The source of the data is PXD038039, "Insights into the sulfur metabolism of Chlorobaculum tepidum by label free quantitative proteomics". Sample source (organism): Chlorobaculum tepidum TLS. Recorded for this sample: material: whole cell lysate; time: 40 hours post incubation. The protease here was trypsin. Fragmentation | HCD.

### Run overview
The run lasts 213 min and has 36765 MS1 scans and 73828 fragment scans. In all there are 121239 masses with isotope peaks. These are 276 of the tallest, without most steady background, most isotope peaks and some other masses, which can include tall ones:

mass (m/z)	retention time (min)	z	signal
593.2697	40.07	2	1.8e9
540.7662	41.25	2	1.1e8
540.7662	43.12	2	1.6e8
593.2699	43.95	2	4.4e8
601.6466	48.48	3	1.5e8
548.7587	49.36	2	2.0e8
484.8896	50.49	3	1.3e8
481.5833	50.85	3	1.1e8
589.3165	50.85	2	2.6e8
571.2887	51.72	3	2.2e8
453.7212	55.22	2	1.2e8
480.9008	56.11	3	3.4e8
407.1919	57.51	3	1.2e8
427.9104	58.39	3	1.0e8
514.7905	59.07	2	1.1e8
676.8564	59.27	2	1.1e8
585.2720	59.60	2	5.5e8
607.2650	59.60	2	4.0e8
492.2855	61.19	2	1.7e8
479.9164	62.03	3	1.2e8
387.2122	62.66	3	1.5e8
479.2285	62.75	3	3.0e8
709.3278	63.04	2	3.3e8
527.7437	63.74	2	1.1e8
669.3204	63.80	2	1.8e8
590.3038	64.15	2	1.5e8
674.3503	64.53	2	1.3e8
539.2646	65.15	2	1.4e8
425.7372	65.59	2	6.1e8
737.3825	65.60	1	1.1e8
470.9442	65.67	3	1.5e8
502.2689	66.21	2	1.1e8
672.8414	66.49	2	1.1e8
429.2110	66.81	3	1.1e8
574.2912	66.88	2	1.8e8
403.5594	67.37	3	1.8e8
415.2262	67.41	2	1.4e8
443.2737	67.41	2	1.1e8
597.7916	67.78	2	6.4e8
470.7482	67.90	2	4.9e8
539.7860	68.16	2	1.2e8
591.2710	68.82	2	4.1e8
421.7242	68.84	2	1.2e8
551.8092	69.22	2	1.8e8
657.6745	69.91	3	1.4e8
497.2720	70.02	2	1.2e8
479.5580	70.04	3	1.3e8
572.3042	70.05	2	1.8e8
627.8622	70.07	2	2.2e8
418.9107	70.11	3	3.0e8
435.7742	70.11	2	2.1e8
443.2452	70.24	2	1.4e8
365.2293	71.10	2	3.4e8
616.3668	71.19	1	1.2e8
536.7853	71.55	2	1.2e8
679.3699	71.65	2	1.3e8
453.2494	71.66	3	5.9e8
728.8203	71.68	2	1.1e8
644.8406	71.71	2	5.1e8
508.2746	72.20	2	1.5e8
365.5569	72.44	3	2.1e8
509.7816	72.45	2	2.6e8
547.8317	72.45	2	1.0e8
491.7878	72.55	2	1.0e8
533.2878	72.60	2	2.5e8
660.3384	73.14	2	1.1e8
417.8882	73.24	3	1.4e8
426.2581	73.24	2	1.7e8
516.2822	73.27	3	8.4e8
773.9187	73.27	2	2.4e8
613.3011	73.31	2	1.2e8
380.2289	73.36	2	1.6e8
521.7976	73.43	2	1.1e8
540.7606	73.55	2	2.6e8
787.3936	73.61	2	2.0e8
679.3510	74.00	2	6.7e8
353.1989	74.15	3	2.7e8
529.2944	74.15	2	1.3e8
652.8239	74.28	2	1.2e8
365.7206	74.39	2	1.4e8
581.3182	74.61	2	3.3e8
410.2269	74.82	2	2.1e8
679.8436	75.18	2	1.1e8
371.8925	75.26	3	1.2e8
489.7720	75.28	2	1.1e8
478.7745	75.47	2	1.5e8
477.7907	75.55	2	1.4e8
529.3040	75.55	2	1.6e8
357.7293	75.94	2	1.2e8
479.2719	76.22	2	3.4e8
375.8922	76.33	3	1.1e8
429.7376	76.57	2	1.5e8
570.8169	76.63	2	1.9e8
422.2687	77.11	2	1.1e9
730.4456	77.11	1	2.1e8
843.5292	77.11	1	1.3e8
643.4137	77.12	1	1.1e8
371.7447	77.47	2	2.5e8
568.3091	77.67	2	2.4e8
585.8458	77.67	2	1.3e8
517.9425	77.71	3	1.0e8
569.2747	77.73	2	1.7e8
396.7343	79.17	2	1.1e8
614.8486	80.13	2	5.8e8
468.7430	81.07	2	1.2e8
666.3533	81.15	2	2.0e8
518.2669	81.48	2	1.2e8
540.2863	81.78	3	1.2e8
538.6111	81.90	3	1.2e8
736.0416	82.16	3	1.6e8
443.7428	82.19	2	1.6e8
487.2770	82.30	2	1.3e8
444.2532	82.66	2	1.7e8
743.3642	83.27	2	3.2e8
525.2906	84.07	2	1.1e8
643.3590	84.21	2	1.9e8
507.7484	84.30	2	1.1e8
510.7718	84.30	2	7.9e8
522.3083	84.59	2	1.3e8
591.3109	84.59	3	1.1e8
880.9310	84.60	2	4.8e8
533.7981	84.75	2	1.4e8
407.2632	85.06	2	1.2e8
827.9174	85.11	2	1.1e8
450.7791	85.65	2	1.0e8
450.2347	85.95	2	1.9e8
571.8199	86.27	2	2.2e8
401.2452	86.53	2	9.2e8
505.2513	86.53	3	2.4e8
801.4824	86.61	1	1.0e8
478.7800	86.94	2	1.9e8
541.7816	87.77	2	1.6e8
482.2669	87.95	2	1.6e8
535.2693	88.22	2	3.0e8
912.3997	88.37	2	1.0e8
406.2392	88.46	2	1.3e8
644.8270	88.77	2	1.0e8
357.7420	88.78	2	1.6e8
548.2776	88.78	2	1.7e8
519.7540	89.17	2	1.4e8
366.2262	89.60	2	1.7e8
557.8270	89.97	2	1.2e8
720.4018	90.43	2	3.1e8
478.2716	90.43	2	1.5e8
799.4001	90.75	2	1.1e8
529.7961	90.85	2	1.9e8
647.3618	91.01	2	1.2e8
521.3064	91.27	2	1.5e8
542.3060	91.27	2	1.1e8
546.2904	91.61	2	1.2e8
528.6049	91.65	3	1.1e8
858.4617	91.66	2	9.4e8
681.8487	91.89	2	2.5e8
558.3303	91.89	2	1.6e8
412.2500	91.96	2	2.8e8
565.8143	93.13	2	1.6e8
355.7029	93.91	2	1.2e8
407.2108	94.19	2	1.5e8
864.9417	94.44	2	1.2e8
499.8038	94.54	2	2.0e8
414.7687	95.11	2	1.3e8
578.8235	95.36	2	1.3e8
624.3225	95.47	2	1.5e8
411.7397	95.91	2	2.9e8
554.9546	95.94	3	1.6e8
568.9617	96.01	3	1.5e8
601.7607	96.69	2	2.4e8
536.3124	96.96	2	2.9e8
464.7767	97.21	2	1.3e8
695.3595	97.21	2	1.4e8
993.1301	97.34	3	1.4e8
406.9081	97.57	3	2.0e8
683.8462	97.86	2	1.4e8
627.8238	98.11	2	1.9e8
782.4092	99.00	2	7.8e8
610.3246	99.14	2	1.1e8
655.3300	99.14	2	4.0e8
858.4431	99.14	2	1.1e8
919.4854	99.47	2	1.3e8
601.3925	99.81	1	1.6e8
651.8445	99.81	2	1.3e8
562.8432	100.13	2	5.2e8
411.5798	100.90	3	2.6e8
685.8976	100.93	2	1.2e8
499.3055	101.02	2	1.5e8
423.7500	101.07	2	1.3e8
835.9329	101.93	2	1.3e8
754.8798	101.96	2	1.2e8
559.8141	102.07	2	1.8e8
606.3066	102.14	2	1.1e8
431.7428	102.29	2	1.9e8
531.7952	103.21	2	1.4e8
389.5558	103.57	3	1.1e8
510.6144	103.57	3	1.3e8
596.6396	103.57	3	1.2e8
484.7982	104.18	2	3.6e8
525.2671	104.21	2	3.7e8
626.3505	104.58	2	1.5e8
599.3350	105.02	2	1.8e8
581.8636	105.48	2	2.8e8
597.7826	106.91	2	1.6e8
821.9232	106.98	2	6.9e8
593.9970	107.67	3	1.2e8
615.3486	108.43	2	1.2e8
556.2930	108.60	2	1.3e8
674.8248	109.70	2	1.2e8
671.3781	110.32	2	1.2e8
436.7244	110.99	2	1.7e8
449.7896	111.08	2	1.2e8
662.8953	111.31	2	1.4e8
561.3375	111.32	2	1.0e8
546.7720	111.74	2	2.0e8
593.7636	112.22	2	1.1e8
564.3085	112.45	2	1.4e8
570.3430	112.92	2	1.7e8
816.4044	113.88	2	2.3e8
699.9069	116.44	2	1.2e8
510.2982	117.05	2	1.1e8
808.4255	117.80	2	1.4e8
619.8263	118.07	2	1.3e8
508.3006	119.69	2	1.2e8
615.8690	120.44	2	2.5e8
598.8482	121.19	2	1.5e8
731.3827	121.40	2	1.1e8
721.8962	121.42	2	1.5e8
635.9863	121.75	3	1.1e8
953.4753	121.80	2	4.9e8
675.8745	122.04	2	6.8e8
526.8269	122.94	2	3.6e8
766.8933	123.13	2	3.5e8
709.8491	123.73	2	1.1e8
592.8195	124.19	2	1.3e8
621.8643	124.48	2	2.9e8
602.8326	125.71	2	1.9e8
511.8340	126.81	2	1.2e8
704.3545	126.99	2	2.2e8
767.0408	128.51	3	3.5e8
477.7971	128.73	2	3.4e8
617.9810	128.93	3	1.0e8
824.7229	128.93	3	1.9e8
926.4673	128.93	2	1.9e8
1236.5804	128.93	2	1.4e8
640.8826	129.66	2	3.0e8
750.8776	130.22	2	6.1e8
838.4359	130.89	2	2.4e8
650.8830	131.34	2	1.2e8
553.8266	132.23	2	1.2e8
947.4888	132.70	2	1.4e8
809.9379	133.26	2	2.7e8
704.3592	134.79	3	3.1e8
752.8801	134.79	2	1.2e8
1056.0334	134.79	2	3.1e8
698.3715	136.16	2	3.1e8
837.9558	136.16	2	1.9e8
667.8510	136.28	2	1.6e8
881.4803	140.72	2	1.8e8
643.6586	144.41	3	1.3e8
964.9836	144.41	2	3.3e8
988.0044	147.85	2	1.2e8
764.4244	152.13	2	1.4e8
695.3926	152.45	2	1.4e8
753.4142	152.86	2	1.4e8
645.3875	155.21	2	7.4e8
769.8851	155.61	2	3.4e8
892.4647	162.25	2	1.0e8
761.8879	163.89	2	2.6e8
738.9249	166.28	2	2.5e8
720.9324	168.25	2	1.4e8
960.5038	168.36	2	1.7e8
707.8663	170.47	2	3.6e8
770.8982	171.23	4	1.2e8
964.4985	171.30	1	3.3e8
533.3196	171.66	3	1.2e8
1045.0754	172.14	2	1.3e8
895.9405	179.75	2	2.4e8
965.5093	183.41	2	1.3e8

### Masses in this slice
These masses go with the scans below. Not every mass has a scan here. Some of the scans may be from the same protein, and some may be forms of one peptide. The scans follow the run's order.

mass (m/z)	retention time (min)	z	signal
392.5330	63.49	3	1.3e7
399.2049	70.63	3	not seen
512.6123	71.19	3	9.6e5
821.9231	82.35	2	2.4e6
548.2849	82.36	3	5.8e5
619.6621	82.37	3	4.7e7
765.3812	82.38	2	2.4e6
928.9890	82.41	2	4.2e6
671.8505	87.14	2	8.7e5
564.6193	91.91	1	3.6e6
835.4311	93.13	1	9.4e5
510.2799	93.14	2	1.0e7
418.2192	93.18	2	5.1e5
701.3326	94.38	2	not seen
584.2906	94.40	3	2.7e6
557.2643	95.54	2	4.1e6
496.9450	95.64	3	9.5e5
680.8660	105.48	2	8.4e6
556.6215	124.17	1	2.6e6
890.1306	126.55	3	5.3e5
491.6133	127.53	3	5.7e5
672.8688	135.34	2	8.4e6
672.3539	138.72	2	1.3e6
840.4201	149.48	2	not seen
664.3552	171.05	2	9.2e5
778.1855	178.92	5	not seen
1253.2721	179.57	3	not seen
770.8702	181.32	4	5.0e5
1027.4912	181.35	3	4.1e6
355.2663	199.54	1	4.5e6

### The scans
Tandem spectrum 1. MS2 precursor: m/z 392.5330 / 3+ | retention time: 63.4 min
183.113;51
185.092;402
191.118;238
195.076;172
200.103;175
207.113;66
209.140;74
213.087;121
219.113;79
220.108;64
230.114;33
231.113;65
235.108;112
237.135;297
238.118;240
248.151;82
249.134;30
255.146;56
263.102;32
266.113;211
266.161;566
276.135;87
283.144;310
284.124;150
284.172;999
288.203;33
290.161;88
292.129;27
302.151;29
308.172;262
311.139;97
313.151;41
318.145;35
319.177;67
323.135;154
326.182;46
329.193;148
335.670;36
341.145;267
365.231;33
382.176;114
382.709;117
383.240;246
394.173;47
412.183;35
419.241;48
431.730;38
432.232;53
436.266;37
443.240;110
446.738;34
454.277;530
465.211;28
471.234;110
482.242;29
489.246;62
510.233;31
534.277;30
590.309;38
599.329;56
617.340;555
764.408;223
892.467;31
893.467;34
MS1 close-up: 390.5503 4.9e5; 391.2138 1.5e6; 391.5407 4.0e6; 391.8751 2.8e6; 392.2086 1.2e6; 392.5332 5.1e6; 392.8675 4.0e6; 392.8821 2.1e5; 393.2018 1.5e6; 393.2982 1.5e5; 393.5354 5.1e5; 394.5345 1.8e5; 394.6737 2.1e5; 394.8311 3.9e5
Top hit: (-18.01)-ETAGAFYAVHK [0.70]
Source protein: Nucleoside diphosphate kinase (ndk, Q8KAZ6), if the peptide is right
Ion assignments: 185.092 a2, 191.118 internal AF-28, 195.076 b2-18, 200.103 internal AGA, 207.113 internal YA-28, 209.140 internal VH-28, 213.087 b2, 219.113 internal AF, 230.114 internal TAG, 235.108 internal YA, 237.135 internal VH, 266.113 b3-18, 266.161 y2-18, 276.135 internal GAF, 283.144 internal FY-28, 284.124 b3, 284.172 y2, 308.172 internal AVH, 311.139 internal FY, 313.151 a4, 323.135 b4-18, 341.145 b4, 365.231 y3-18, 382.176 internal AFY, 382.709 y6^2+, 383.240 y3, 394.173 b5-18, 412.183 b5, 436.266 y4-18, 446.738 y8^2+, 454.277 y4, 471.234 internal YAVH, 617.340 y5, 764.408 y6, 892.467 y8, 893.467 y8 isotope

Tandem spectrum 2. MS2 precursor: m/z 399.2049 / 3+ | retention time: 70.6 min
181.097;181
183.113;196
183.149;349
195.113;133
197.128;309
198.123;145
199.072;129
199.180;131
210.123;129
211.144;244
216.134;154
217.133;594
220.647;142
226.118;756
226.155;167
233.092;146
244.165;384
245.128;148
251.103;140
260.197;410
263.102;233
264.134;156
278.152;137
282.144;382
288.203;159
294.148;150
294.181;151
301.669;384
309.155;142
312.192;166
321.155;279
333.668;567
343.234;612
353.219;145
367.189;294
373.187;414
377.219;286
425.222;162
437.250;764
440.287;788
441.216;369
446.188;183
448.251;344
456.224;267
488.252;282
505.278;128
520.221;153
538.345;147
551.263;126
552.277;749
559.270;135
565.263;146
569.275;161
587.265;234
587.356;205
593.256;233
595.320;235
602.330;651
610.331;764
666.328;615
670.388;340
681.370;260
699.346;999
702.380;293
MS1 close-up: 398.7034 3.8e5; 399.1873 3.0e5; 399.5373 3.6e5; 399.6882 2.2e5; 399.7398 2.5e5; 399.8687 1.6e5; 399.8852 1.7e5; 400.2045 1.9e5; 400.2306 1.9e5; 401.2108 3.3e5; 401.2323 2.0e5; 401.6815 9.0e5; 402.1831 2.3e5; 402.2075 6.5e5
Top hit: YDSKDFPPVK [0.90]
Source protein: Bacteriochlorophyllide d C-8(2)-methyltransferase (bchQ, Q8KBK9)
Ion assignments: 220.647 y4^2+, 251.103 a2, 294.181 y5^2+, 343.234 y3, 440.287 y4, 587.356 y5, 702.380 y6

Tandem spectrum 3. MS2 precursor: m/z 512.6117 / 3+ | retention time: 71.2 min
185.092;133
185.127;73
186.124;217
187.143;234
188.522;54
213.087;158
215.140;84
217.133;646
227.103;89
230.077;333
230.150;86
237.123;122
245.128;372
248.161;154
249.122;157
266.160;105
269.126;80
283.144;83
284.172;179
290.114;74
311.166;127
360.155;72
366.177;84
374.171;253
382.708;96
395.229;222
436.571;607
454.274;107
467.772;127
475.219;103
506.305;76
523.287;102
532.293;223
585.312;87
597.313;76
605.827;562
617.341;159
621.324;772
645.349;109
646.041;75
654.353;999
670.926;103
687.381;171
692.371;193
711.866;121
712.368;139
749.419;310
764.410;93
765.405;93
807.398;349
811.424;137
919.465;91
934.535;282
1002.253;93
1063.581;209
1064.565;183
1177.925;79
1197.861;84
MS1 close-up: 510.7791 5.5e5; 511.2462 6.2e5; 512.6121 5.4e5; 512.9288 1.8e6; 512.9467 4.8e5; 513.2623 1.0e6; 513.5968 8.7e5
Top hit: LTKETAGAFYAVHK [0.90]
Source protein: Nucleoside diphosphate kinase (ndk, Q8KAZ6)
Ion assignments: 187.143 a2, 215.140 b2, 266.160 y2-18, 284.172 y2, 382.708 y6^2+, 454.274 y4, 597.313 y11^2+, 617.341 y5, 711.866 y13^2+, 712.368 y13^2+ isotope, 764.410 y6, 1064.565 y10

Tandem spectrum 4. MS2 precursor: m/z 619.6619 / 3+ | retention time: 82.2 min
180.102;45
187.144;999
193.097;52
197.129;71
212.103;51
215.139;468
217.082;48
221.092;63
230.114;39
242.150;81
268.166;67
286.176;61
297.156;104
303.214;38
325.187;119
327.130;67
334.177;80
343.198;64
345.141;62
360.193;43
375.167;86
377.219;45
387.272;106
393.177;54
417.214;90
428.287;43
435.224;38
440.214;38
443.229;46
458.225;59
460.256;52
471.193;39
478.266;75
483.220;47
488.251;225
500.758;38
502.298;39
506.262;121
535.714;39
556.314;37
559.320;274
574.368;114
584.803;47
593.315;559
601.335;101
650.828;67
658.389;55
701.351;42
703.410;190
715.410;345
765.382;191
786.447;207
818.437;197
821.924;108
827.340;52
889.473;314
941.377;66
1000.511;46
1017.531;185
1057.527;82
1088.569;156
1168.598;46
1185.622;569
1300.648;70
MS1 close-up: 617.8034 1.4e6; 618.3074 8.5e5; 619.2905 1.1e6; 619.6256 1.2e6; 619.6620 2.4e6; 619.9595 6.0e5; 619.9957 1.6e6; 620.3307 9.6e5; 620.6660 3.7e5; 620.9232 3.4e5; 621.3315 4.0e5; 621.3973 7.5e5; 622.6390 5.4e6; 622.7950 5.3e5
Top hit: TLIGATDPAQADEGTIRK [0.99]
Source protein: Nucleoside diphosphate kinase (ndk, Q8KAZ6)
Ion assignments: 187.144 a2, 197.129 b2-18, 212.103 internal GAT-18, 215.139 b2, 217.082 internal TD, 230.114 internal GAT, 242.150 internal IGA, 297.156 internal PAQ, 303.214 y2, 343.198 internal IGAT, 345.141 internal GATD, 483.220 internal PAQAD, 500.758 y9-17^2+, 574.368 y5, 584.803 y11-17^2+, 593.315 y11^2+, 650.828 y12^2+, 701.351 y13^2+, 703.410 y6, 765.382 y15^2+, 818.437 y7, 821.924 y16^2+, 889.473 y8, 1000.511 y9-17, 1017.531 y9, 1088.569 y10, 1168.598 y11-17, 1185.622 y11, 1300.648 y12
Looks chimeric with: LM(+15.99)AHDENNEAGVGDLVR, charge 3, m/z 619.29; its peaks: 387.272 y3, 502.298 y4, 559.320 y5, 658.389 y6, 715.410 y7, 786.447 y8, 827.340 b7, 941.377 b8

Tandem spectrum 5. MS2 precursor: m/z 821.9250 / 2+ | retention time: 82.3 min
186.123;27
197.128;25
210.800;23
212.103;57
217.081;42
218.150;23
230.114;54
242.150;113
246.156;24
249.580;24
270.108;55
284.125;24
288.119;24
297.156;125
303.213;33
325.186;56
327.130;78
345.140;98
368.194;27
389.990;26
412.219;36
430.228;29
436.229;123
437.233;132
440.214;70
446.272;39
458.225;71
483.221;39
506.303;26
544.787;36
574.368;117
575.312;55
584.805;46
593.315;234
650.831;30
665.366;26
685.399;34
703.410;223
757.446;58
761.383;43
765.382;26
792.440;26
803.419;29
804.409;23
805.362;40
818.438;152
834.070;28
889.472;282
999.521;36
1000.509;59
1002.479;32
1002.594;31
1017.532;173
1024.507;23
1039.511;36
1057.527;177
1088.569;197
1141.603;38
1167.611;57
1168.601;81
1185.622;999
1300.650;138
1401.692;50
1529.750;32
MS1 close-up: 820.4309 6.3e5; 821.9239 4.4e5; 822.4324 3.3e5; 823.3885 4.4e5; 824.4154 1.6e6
Compared with scan 4, the neutral mass is about 214.13 Da lighter. The two peak together, so the shorter may have broken off the longer in the ion source. Recurring here: that scan's y8, y9, y10, y11, y11^2+, y12, y12^2+ and y15^2+.
Top hit: IGATDPAQADEGTIRK [0.99]
Source protein: Nucleoside diphosphate kinase (ndk, Q8KAZ6)
Ion assignments: 212.103 internal GAT-18, 217.081 internal TD, 230.114 internal GAT, 242.150 b3, 270.108 internal ATD-18, 284.125 internal DPA, 288.119 internal ATD, 297.156 internal PAQ, 303.213 y2, 325.186 b4-18, 345.140 internal GATD, 368.194 internal PAQA, 430.228 a5, 440.214 b5-18, 458.225 b5, 483.221 internal PAQAD, 544.787 y10^2+, 574.368 y5, 584.805 y11-17^2+, 593.315 y11^2+, 650.831 y12^2+, 685.399 y6-18, 703.410 y6, 765.382 y15^2+, 818.438 y7, 889.472 y8, 999.521 y9-18, 1000.509 y9-17, 1017.532 y9, 1088.569 y10, 1167.611 y11-18, 1168.601 y11-17, 1185.622 y11, 1300.650 y12, 1401.692 y13, 1529.750 y15

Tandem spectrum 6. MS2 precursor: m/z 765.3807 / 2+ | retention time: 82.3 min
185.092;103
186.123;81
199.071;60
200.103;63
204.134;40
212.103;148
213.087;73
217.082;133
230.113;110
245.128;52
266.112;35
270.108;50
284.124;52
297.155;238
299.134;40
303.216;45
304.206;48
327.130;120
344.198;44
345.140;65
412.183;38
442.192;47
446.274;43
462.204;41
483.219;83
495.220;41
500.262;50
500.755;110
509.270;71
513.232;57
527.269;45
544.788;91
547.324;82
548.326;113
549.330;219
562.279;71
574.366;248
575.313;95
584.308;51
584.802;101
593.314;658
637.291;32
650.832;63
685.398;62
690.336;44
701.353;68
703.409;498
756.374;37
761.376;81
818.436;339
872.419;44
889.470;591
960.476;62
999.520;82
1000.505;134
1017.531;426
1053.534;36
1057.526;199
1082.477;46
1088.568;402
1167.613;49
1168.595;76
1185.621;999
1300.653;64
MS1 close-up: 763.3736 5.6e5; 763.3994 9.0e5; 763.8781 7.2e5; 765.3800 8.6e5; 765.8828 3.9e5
Compared with scan 5, this peptide measures about 113.09 Da lighter. The two peak together, so the shorter may have broken off the longer in the ion source. The peaks in common include that scan's y8, y9, y10, y10^2+, y11, y11^2+, y12 and y12^2+. Shifted by that mass: that scan's b5 to 345.140 (b4 here).
Top hit: GATDPAQADEGTIRK [0.99]
Source protein: Nucleoside diphosphate kinase (ndk, Q8KAZ6)
Ion assignments: 185.092 internal DP-28, 199.071 internal TD-18, 200.103 internal AQ, 212.103 b3-18, 213.087 internal DP, 217.082 internal TD, 230.113 b3, 284.124 internal DPA, 297.155 internal PAQ, 303.216 y2, 327.130 b4-18, 345.140 b4, 412.183 internal DPAQ, 442.192 b5, 483.219 internal PAQAD, 495.220 b6-18, 500.262 y9-18^2+, 500.755 y9-17^2+, 509.270 y9^2+, 513.232 b6, 544.788 y10^2+, 574.366 y5, 584.308 y11-18^2+, 584.802 y11-17^2+, 593.314 y11^2+, 650.832 y12^2+, 685.398 y6-18, 701.353 y13^2+, 703.409 y6, 756.374 prec-18^2+, 818.436 y7, 889.470 y8, 999.520 y9-18, 1000.505 y9-17, 1017.531 y9, 1088.568 y10, 1167.613 y11-18, 1168.595 y11-17, 1185.621 y11, 1300.653 y12

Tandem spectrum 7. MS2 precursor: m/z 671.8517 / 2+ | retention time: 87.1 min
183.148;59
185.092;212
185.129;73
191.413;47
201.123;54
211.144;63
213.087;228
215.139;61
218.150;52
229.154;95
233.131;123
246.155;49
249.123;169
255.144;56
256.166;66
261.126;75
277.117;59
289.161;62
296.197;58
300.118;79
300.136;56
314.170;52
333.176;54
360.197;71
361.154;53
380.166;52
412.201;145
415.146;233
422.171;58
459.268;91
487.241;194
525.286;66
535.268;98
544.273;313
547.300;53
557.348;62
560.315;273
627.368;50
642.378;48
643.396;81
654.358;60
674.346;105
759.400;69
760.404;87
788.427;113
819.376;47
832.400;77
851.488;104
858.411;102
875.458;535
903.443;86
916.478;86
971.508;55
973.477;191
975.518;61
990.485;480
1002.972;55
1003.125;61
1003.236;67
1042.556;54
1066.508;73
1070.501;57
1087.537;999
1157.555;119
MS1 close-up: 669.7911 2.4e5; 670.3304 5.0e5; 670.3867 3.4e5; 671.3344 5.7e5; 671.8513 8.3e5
Top hit: AALPDSDITVNAR [0.99]
Source protein: Cation efflux family protein (CT0538, Q8KEZ4)
Ion assignments: 183.148 internal LP-28, 185.092 internal PD-28, 185.129 internal AL, 201.123 internal TV, 211.144 internal LP, 213.087 internal PD, 215.139 internal IT, 246.155 y2, 256.166 b3, 300.118 internal PDS, 360.197 y3, 415.146 internal PDSD, 459.268 y4, 535.268 y10-18^2+, 544.273 y10^2+, 560.315 y5, 788.427 y7, 875.458 y8, 990.485 y9, 1087.537 y10

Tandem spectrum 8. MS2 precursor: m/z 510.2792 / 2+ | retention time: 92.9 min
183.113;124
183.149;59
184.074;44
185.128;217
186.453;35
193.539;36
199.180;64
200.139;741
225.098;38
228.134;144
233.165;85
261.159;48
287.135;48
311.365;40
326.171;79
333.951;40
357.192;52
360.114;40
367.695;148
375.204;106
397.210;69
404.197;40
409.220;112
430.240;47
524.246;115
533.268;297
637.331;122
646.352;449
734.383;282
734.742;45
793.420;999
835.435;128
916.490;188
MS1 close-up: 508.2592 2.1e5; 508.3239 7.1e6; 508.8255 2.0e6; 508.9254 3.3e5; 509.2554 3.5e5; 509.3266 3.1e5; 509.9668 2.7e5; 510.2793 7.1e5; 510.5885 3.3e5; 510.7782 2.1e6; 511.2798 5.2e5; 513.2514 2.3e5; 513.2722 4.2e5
Top hit: AITPLDYAR [0.99]
Source protein: Bacteriochlorophyllide d C-8(2)-methyltransferase (bchQ, Q8KBK9)
Ion assignments: 185.128 b2, 326.171 internal PLD, 367.695 y6^2+, 409.220 y3, 524.246 y4, 637.331 y5, 734.383 y6, 835.435 y7
Looks chimeric with: NLFLTQER, charge 2, m/z 510.78; its peaks: 228.134 b2, 375.204 b3, 533.268 y4, 646.352 y5, 793.420 y6

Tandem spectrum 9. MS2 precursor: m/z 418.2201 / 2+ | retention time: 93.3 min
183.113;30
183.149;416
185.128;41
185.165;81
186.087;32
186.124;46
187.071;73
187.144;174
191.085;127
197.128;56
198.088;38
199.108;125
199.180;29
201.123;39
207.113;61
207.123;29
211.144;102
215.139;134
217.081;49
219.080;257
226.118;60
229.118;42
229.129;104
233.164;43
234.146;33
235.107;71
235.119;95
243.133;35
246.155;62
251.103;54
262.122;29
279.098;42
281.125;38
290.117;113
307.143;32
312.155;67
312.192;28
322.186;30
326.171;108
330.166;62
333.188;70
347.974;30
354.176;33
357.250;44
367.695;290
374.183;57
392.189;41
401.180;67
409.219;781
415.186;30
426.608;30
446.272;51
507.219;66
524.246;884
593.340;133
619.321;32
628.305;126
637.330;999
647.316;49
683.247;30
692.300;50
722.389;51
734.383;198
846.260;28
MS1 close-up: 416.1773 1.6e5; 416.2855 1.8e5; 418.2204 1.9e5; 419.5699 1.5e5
Against scan 8, the neutral mass is about 184.12 Da lighter. Shared peaks include scan 8's y3, y4, y5, y6 and y6^2+.
Top hit: TPLDYAR [0.99]
Source protein: Bacteriochlorophyllide d C-8(2)-methyltransferase (bchQ, Q8KBK9)
Ion assignments: 183.149 internal PL-28, 199.108 b2, 201.123 internal LD-28, 207.113 internal YA-28, 211.144 internal PL, 229.118 internal LD, 229.129 y2-17, 235.107 internal YA, 246.155 y2, 251.103 internal DY-28, 279.098 internal DY, 312.192 b3, 326.171 internal PLD, 367.695 y6^2+, 392.189 y3-17, 409.219 y3, 507.219 y4-17, 524.246 y4, 619.321 y5-18, 637.330 y5, 734.383 y6

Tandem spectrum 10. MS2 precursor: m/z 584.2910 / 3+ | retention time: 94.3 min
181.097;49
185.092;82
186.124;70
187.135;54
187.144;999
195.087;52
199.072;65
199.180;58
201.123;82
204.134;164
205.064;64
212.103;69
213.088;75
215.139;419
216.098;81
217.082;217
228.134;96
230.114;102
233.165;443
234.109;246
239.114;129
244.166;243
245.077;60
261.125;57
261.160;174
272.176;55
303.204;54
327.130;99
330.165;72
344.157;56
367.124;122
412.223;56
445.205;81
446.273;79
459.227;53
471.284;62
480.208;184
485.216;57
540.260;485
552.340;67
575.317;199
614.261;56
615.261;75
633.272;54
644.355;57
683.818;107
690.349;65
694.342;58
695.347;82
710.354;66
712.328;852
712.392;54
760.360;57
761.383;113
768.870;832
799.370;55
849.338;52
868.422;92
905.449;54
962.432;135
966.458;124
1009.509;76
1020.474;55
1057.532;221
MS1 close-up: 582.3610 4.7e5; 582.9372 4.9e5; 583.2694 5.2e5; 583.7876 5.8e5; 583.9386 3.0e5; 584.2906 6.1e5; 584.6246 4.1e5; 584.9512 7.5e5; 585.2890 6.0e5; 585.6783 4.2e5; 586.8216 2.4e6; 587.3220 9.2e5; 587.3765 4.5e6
Compared with scan 4, this peptide measures about 106.11 Da lighter. The peaks in common include that scan's b2. Shifted by that mass, divided by the ion's charge: that scan's y15^2+ to 712.328 (y14^2+ here), y16^2+ to 768.870 (y15^2+ here).
Top hit: TLIGATDPAQADEGTIR + a sodium ion in place of a proton (+21.982 Da) (site open) [0.90]
Source protein: Nucleoside diphosphate kinase (ndk, Q8KAZ6)
Ion assignments: 186.124 y3-18^2+, 187.144 a2, 212.103 internal GAT-18, 215.139 b2, 217.082 internal DE-28, 230.114 internal GAT, 245.077 internal DE, 367.124 internal GATD(+21.98), 446.273 y4, 575.317 y5, 683.818 y13^2+, 690.349 y6, 694.342 b7, 712.328 y14^2+, 760.360 y15-17^2+, 761.383 y7, 768.870 y15^2+, 1057.532 y10

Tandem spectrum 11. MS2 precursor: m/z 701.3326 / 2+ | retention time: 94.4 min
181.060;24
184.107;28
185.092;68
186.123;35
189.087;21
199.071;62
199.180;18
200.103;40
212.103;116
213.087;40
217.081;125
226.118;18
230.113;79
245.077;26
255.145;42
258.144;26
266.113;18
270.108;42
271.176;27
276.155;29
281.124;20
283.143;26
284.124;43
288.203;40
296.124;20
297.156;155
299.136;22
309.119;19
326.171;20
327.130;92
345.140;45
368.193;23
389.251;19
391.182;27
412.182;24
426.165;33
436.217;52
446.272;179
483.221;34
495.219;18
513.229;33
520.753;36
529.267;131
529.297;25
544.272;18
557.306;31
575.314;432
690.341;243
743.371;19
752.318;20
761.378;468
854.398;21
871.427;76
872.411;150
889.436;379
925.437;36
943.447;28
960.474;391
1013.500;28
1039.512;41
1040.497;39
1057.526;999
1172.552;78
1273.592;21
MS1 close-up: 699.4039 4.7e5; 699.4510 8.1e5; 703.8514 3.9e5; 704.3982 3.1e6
Relative to scan 6, the neutral mass is about 128.10 Da lighter. Recurring here: that scan's b3, b4 and b6. Moved by the same mass: that scan's y5 to 446.272 (y4 here), y6 to 575.314 (y5 here), y7 to 690.341 (y6 here), y8 to 761.378 (y7 here), y9 to 889.436 (y8 here).
Top hit: GATDPAQADEGTIR [0.99]
Source protein: Nucleoside diphosphate kinase (ndk, Q8KAZ6)
Ion assignments: 185.092 internal DP-28, 189.087 internal TD-28, 199.071 internal TD-18, 200.103 internal AQ, 212.103 b3-18, 213.087 internal DP, 217.081 internal TD, 230.113 b3, 245.077 internal DE, 271.176 y2-17, 284.124 internal DPA, 288.203 y2, 297.156 internal PAQ, 327.130 b4-18, 345.140 b4, 368.193 internal PAQA, 389.251 y3, 412.182 internal DPAQ, 436.217 y8-18^2+, 446.272 y4, 483.221 internal PAQAD, 495.219 b6-18, 513.229 b6, 520.753 y10-17^2+, 529.267 y10^2+, 557.306 y5-18, 575.314 y5, 690.341 y6, 743.371 y7-18, 761.378 y7, 871.427 y8-18, 872.411 y8-17, 889.436 y8, 943.447 y9-17, 960.474 y9, 1039.512 y10-18, 1040.497 y10-17, 1057.526 y10, 1172.552 y11, 1273.592 y12

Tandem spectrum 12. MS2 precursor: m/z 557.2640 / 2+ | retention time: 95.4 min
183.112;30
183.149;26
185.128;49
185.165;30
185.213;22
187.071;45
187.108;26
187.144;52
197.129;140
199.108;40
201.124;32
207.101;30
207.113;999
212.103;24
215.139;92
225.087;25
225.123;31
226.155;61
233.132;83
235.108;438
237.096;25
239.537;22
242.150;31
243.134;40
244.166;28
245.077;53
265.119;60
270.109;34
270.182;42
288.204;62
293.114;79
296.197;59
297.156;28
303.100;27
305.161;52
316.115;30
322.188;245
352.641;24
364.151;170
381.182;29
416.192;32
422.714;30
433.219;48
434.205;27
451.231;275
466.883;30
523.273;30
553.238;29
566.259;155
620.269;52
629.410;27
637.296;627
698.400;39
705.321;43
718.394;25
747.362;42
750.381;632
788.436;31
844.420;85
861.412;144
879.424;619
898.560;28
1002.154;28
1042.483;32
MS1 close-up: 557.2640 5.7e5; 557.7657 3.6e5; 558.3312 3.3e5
Top hit: AYEIADEFR [0.99]
Source protein: Bacteriochlorophyllide d C-8(2)-methyltransferase (bchQ, Q8KBK9)
Ion assignments: 185.128 internal IA, 187.071 internal AD, 207.113 a2, 215.139 internal EI-28, 225.123 internal EI-18, 235.108 b2, 243.134 internal EI, 245.077 internal DE, 265.119 internal YE-28, 293.114 internal YE, 305.161 y2-17, 316.115 internal ADE, 322.188 y2, 364.151 b3, 433.219 y3-18, 434.205 y3-17, 451.231 y3, 566.259 y4, 620.269 y5-17, 637.296 y5, 750.381 y6, 861.412 y7-18, 879.424 y7, 1042.483 y8

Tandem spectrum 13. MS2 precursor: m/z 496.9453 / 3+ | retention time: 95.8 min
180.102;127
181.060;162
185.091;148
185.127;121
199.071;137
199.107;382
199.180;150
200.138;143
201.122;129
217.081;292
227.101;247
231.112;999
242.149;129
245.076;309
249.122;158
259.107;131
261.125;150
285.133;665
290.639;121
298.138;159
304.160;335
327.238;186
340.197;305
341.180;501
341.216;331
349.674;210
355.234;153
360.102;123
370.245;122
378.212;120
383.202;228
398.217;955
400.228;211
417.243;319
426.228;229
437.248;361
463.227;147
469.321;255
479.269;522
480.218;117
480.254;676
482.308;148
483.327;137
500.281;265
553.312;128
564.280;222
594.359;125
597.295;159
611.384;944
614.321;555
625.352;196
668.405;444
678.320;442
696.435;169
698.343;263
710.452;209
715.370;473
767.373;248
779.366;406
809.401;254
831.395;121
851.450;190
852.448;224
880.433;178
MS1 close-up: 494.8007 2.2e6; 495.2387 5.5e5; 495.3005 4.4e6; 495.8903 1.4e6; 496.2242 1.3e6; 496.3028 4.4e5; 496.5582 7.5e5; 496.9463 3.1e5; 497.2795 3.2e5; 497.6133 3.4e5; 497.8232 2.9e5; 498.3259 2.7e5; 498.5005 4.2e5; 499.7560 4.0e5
Top hit: KQLIGAVTNM(+15.99)IER [0.99]
Source protein: Nucleoside diphosphate kinase (ndk, Q8KAZ6)
Ion assignments: 304.160 y2, 370.245 b3, 417.243 y3, 483.327 b4, 500.281 y4-64, 564.280 y4, 594.359 b6-17, 611.384 b6, 614.321 y5-64, 678.320 y5, 710.452 b7, 715.370 y6-64, 779.366 y6

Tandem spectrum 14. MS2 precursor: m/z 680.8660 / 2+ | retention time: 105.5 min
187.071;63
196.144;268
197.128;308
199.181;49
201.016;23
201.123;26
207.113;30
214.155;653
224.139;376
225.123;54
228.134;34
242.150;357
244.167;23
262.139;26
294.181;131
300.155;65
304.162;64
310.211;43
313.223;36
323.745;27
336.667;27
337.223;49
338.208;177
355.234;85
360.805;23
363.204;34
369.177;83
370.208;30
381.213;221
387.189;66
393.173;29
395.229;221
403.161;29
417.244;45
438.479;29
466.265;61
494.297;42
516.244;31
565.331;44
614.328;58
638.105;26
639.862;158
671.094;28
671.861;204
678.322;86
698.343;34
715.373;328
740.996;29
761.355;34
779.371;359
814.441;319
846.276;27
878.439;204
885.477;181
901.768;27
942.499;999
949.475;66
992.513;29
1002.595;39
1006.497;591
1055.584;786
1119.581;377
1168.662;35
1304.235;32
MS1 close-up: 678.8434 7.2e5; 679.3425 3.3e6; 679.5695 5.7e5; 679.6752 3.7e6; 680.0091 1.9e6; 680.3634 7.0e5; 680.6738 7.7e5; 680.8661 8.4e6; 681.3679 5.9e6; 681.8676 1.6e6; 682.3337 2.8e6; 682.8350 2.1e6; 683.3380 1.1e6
Relative to scan 13, this peptide measures about 128.10 Da lighter. The peaks in common include that scan's y2, y3, y5 and y6. Shifted by that mass: that scan's b3 to 242.150 (b2 here), b4 to 355.234 (b3 here).
Top hit: QLIGAVTNM(+15.99)IER [0.99]
Source protein: Nucleoside diphosphate kinase (ndk, Q8KAZ6)
Ion assignments: 201.123 internal VT, 214.155 a2, 224.139 b2-18, 225.123 b2-17, 228.134 internal GAV, 242.150 b2, 304.162 y2, 337.223 b3-18, 338.208 b3-17, 355.234 b3, 395.229 b4-17, 417.244 y3, 466.265 b5-17, 565.331 b6-17, 614.328 y5-64, 671.861 prec-18^2+, 678.322 y5, 715.373 y6-64, 761.355 y6-18, 779.371 y6, 814.441 y7-64, 878.439 y7, 885.477 y8-64, 942.499 y9-64, 949.475 y8, 1006.497 y9, 1055.584 y10-64, 1119.581 y10, 1168.662 y11-64

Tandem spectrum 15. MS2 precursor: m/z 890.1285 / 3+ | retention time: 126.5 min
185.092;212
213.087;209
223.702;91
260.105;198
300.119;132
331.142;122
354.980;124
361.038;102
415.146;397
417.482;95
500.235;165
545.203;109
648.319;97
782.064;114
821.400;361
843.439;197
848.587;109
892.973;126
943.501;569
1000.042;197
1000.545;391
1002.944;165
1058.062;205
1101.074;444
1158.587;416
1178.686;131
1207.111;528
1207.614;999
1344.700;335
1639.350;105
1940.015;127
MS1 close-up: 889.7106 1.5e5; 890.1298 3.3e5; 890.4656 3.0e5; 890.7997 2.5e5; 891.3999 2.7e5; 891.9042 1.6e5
Top hit: AALPDSDITVNARPVVLDSETVTER [0.90]
Source protein: Cation efflux family protein (CT0538, Q8KEZ4)
Ion assignments: 185.092 internal PD-28, 213.087 internal PD, 300.119 internal PDS, 415.146 internal PDSD, 821.400 y7, 843.439 y15^2+, 892.973 y16^2+, 943.501 y17^2+, 1000.042 y18^2+, 1000.545 y18^2+ isotope, 1101.074 y20^2+, 1158.587 y21^2+, 1207.111 y22^2+, 1207.614 y22^2+ isotope, 1344.700 y12

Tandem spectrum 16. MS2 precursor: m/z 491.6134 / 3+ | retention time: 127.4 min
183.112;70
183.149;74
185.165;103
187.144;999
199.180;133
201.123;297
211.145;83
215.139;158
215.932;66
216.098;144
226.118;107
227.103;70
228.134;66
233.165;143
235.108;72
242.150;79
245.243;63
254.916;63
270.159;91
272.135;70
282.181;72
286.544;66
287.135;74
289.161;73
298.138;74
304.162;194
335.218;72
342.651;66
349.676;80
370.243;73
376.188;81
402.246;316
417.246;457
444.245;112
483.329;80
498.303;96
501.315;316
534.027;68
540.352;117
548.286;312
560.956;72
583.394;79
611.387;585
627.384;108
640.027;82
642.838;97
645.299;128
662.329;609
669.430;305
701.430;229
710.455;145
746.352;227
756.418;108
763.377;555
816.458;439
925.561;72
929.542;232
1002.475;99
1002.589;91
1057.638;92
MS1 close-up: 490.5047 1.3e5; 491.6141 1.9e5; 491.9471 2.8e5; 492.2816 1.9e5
Against scan 13, this peptide measures about 16.00 Da lighter. Shared peaks include scan 13's b3, b4, b6, b7, y2 and y3. Moved by the same mass: scan 13's y4 to 548.286, y5 to 662.329, y6 to 763.377.
Top hit: KQLIGAVTNMIER [0.99]
Source protein: Nucleoside diphosphate kinase (ndk, Q8KAZ6)
Ion assignments: 228.134 internal GAV, 233.165 b4-18^2+, 242.150 internal IGA, 287.135 y2-17, 304.162 y2, 370.243 b3, 417.246 y3, 483.329 b4, 540.352 b5, 548.286 y4, 583.394 a6, 611.387 b6, 645.299 y5-17, 662.329 y5, 710.455 b7, 746.352 y6-17, 763.377 y6
Looks chimeric with: TLSDKIDSLVLNR, charge 3, m/z 491.95; its peaks: 215.139 b2, 289.161 y2, 402.246 y3, 501.315 y4, 701.430 y6, 816.458 y7, 929.542 y8, 1057.638 y9

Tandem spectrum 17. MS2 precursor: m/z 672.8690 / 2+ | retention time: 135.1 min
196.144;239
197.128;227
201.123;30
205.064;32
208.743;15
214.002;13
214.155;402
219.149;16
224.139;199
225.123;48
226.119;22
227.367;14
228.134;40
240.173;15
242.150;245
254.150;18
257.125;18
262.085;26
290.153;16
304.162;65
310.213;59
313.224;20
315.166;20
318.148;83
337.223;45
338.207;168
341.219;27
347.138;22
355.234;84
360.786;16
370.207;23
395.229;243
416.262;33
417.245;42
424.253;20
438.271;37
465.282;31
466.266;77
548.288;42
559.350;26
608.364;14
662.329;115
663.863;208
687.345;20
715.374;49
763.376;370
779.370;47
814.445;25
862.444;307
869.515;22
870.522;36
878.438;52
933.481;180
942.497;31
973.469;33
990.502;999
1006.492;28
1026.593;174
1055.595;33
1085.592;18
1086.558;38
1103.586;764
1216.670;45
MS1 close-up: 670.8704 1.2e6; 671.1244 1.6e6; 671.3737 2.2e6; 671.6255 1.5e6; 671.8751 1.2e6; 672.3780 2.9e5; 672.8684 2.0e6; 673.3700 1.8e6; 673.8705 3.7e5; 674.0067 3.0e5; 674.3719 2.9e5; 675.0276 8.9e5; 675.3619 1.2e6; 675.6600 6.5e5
Compared with scan 14, this peptide measures about 15.99 Da lighter. Recurring here: that scan's b2, b3, y2 and y3. Shifted by that mass: that scan's y5 to 662.329, y6 to 763.376, y7 to 862.444, y8 to 933.481, y9 to 990.502.
Top hit: QLIGAVTNMIER [0.99]
Source protein: Nucleoside diphosphate kinase (ndk, Q8KAZ6)
Ion assignments: 201.123 internal VT, 214.155 a2, 224.139 b2-18, 225.123 b2-17, 228.134 internal GAV, 242.150 b2, 304.162 y2, 315.166 internal VTN, 337.223 b3-18, 338.207 b3-17, 341.219 internal IGAV, 347.138 internal TNM, 355.234 b3, 395.229 b4-17, 417.245 y3, 465.282 b5-18, 466.266 b5-17, 548.288 y4, 662.329 y5, 663.863 prec-18^2+, 763.376 y6, 862.444 y7, 933.481 y8, 973.469 y9-17, 990.502 y9, 1086.558 y10-17, 1103.586 y10, 1216.670 y11

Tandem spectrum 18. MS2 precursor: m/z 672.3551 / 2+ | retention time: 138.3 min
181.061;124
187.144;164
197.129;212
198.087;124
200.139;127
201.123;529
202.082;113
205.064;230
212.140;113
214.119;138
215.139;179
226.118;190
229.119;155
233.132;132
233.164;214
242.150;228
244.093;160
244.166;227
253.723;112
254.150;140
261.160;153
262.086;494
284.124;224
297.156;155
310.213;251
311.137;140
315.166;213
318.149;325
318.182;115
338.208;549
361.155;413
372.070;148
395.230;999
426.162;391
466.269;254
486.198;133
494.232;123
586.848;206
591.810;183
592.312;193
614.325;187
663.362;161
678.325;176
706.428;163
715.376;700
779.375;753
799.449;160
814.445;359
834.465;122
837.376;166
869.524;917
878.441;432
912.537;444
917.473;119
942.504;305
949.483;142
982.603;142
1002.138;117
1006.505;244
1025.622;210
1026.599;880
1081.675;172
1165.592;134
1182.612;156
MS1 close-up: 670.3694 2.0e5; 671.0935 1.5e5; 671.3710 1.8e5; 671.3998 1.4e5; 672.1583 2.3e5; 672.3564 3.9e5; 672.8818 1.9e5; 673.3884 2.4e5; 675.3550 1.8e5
Compared with scan 14, this peptide measures about 17.02 Da lighter. Shared peaks include that scan's y5, y6, y7, y8 and y9. Shifted by that mass: scan 14's b3 to 338.208.
Top hit: (-17.03)-QLIGAVTNM(+15.99)IER [0.90]
Source protein: Nucleoside diphosphate kinase (ndk, Q8KAZ6)
Ion assignments: 197.129 a2, 242.150 internal IGA, 297.156 internal VTN-18, 310.213 a3, 315.166 internal VTN, 338.208 b3, 395.230 b4, 466.269 b5, 614.325 y5-64, 678.325 y5, 715.376 y6-64, 779.375 y6, 814.445 y7-64, 878.441 y7, 942.504 y9-64, 949.483 y8, 1006.505 y9

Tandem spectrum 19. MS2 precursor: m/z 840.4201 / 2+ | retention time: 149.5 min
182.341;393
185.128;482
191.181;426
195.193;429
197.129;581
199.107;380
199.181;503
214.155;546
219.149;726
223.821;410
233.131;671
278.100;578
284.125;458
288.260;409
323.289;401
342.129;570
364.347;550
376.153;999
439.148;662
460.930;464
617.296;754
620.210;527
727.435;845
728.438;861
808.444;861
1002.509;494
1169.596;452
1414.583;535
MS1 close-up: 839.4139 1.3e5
Top hit: no peptide assigned

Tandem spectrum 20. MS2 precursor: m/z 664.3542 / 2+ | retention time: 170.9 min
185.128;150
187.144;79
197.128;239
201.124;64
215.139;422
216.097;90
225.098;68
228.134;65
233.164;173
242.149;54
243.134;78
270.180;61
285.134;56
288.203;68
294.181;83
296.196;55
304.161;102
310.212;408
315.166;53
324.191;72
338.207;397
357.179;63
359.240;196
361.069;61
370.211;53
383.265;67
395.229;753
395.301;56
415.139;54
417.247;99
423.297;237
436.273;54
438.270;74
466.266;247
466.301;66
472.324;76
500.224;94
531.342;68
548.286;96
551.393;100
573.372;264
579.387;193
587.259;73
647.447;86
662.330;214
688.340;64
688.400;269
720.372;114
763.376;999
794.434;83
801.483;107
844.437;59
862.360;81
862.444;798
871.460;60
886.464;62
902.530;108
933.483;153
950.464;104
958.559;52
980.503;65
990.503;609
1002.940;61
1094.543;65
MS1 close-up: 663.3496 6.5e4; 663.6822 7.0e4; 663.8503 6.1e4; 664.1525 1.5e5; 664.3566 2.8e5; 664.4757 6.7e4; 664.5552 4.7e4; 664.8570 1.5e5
Against scan 18, the neutral mass is about 16.00 Da lighter. Recurring here: scan 18's b3, b4 and b5. Shifted by that mass: scan 18's y5 to 662.330, y6 to 763.376, y7 to 862.444, y8 to 933.483, y9 to 990.503.
Top hit: (-17.03)-QLIGAVTNMIER [0.99]
Source protein: Nucleoside diphosphate kinase (ndk, Q8KAZ6)
Ion assignments: 197.128 a2, 201.124 internal VT, 215.139 internal IE-28, 216.097 internal TN, 228.134 internal GAV, 242.149 internal IGA, 243.134 internal IE, 304.161 y2, 310.212 a3, 315.166 internal VTN, 338.207 b3, 395.229 b4, 417.247 y3, 438.270 a5, 466.266 b5, 548.286 y4, 662.330 y5, 763.376 y6, 844.437 y7-18, 862.444 y7, 933.483 y8, 990.503 y9

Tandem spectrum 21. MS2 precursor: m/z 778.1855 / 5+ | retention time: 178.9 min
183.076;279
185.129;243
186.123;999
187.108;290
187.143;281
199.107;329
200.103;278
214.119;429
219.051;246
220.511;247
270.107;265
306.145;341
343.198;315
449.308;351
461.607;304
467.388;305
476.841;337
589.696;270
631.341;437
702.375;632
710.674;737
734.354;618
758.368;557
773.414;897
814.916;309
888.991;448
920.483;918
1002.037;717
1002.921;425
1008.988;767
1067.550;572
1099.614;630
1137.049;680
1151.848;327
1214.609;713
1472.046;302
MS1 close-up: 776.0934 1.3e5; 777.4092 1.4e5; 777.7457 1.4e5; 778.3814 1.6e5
Top hit: KLYADSKGENIIHGSDSAENAAIESAFFFAAEEVVR at M+1 [0.85]
Source protein: Nucleoside diphosphate kinase (ndk, Q8KAZ6)
Ion assignments: 306.145 internal SAF, 631.341 y5, 702.375 y6, 710.674 b20^3+, 734.354 b21^3+, 773.414 y7, 920.483 y8, 1067.550 y9, 1137.049 y21^2+, 1214.609 y10

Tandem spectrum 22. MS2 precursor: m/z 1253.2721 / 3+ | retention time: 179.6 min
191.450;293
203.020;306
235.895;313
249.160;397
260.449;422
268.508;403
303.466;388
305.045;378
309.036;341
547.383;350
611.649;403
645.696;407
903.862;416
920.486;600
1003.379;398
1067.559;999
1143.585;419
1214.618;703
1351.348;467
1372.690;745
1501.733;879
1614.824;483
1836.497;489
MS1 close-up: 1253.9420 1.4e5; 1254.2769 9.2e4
Top hit: LYADSKGENIIHGSDSAENAAIESAFFFAAEEVVR [0.60]
Source protein: Nucleoside diphosphate kinase (ndk, Q8KAZ6), if the peptide is right
Ion assignments: 249.160 a2, 920.486 y8, 1067.559 y9, 1214.618 y10, 1372.690 y12, 1501.733 y13, 1614.824 y14

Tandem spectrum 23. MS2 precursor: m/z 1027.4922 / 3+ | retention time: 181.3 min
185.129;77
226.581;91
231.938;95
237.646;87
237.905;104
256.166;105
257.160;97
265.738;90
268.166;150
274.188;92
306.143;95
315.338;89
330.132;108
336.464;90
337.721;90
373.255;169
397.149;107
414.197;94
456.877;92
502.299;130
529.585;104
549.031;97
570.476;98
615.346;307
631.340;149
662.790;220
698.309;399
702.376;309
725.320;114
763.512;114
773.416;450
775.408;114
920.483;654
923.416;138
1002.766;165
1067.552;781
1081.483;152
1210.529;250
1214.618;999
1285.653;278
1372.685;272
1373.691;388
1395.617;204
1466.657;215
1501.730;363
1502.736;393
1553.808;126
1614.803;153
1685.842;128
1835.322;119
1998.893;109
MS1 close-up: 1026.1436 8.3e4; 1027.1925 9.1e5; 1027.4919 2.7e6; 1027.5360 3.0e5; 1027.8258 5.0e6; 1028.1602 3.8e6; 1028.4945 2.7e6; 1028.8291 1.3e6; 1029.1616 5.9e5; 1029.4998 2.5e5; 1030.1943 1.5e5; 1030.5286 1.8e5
Top hit: GENIIHGSDSAENAAIESAFFFAAEEVVR [0.99]
Source protein: Nucleoside diphosphate kinase (ndk, Q8KAZ6)
Ion assignments: 185.129 internal AI, 256.166 internal AAI, 257.160 y2-17, 274.188 y2, 306.143 internal SAF, 330.132 internal AEE, 373.255 y3, 414.197 b4, 502.299 y4, 631.340 y5, 662.790 b13^2+, 698.309 b14^2+, 702.376 y6, 725.320 b15-17^2+, 773.416 y7, 920.483 y8, 923.416 b9, 1067.552 y9, 1081.483 b11, 1210.529 b12, 1214.618 y10, 1285.653 y11, 1372.685 y12, 1373.691 y12 isotope, 1395.617 b14, 1466.657 b15, 1501.730 y13, 1502.736 y13 isotope, 1614.803 y14, 1685.842 y15

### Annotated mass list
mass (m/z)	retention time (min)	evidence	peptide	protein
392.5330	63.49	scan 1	(-18.01)-ETAGAFYAVHK (uncertain)	ndk, if the peptide is right
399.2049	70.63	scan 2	YDSKDFPPVK	bchQ
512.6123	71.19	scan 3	LTKETAGAFYAVHK	ndk
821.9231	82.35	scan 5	IGATDPAQADEGTIRK	ndk
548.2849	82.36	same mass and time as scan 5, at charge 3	IGATDPAQADEGTIRK	ndk
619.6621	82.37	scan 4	TLIGATDPAQADEGTIRK	ndk
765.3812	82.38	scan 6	GATDPAQADEGTIRK	ndk
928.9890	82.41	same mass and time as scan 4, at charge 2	TLIGATDPAQADEGTIRK	ndk
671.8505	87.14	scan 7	AALPDSDITVNAR	Cation efflux family protein (Q8KEZ4)
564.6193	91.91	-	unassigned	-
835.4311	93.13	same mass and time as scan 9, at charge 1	TPLDYAR	bchQ
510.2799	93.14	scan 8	AITPLDYAR	bchQ
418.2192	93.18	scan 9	TPLDYAR	bchQ
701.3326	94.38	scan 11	GATDPAQADEGTIR	ndk
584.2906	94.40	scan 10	TLIGATDPAQADEGTIR, carrying a sodium ion in place of a proton (+21.982 Da) at an undetermined site	ndk
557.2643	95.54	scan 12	AYEIADEFR	bchQ
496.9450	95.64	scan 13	KQLIGAVTNM(+15.99)IER	ndk
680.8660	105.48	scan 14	QLIGAVTNM(+15.99)IER	ndk
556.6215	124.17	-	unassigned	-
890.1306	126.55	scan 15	AALPDSDITVNARPVVLDSETVTER	Cation efflux family protein (Q8KEZ4)
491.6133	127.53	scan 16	KQLIGAVTNMIER	ndk
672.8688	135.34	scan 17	QLIGAVTNMIER	ndk
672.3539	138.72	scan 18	(-17.03)-QLIGAVTNM(+15.99)IER	ndk
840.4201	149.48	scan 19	unassigned	-
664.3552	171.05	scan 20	(-17.03)-QLIGAVTNMIER	ndk
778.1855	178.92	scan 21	KLYADSKGENIIHGSDSAENAAIESAFFFAAEEVVR at M+1	ndk
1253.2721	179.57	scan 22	LYADSKGENIIHGSDSAENAAIESAFFFAAEEVVR (uncertain)	ndk, if the peptide is right
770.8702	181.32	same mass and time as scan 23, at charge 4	GENIIHGSDSAENAAIESAFFFAAEEVVR	ndk
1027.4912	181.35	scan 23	GENIIHGSDSAENAAIESAFFFAAEEVVR	ndk
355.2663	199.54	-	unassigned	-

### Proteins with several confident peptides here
- Scans 2, 8, 9 and 12: 4 peptides of Bacteriochlorophyllide d C-8(2)-methyltransferase (bchQ, Q8KBK9). These scans cover residues 60-68 and 120-138 of its 451 residues.
- Scans 3, 4, 5, 6, 10, 11, 13, 14, 16, 17, 18, 20, 21 and 23: 10 peptides of Nucleoside diphosphate kinase (ndk, Q8KAZ6). These scans cover residues 15-27, 40-53 and 86-138 of its 140 residues. Scans 1 and 22 may belong here too.
- Scans 7 and 15: 2 peptides of Cation efflux family protein (CT0538, Q8KEZ4). These scans cover residues 273-297 of its 463 residues.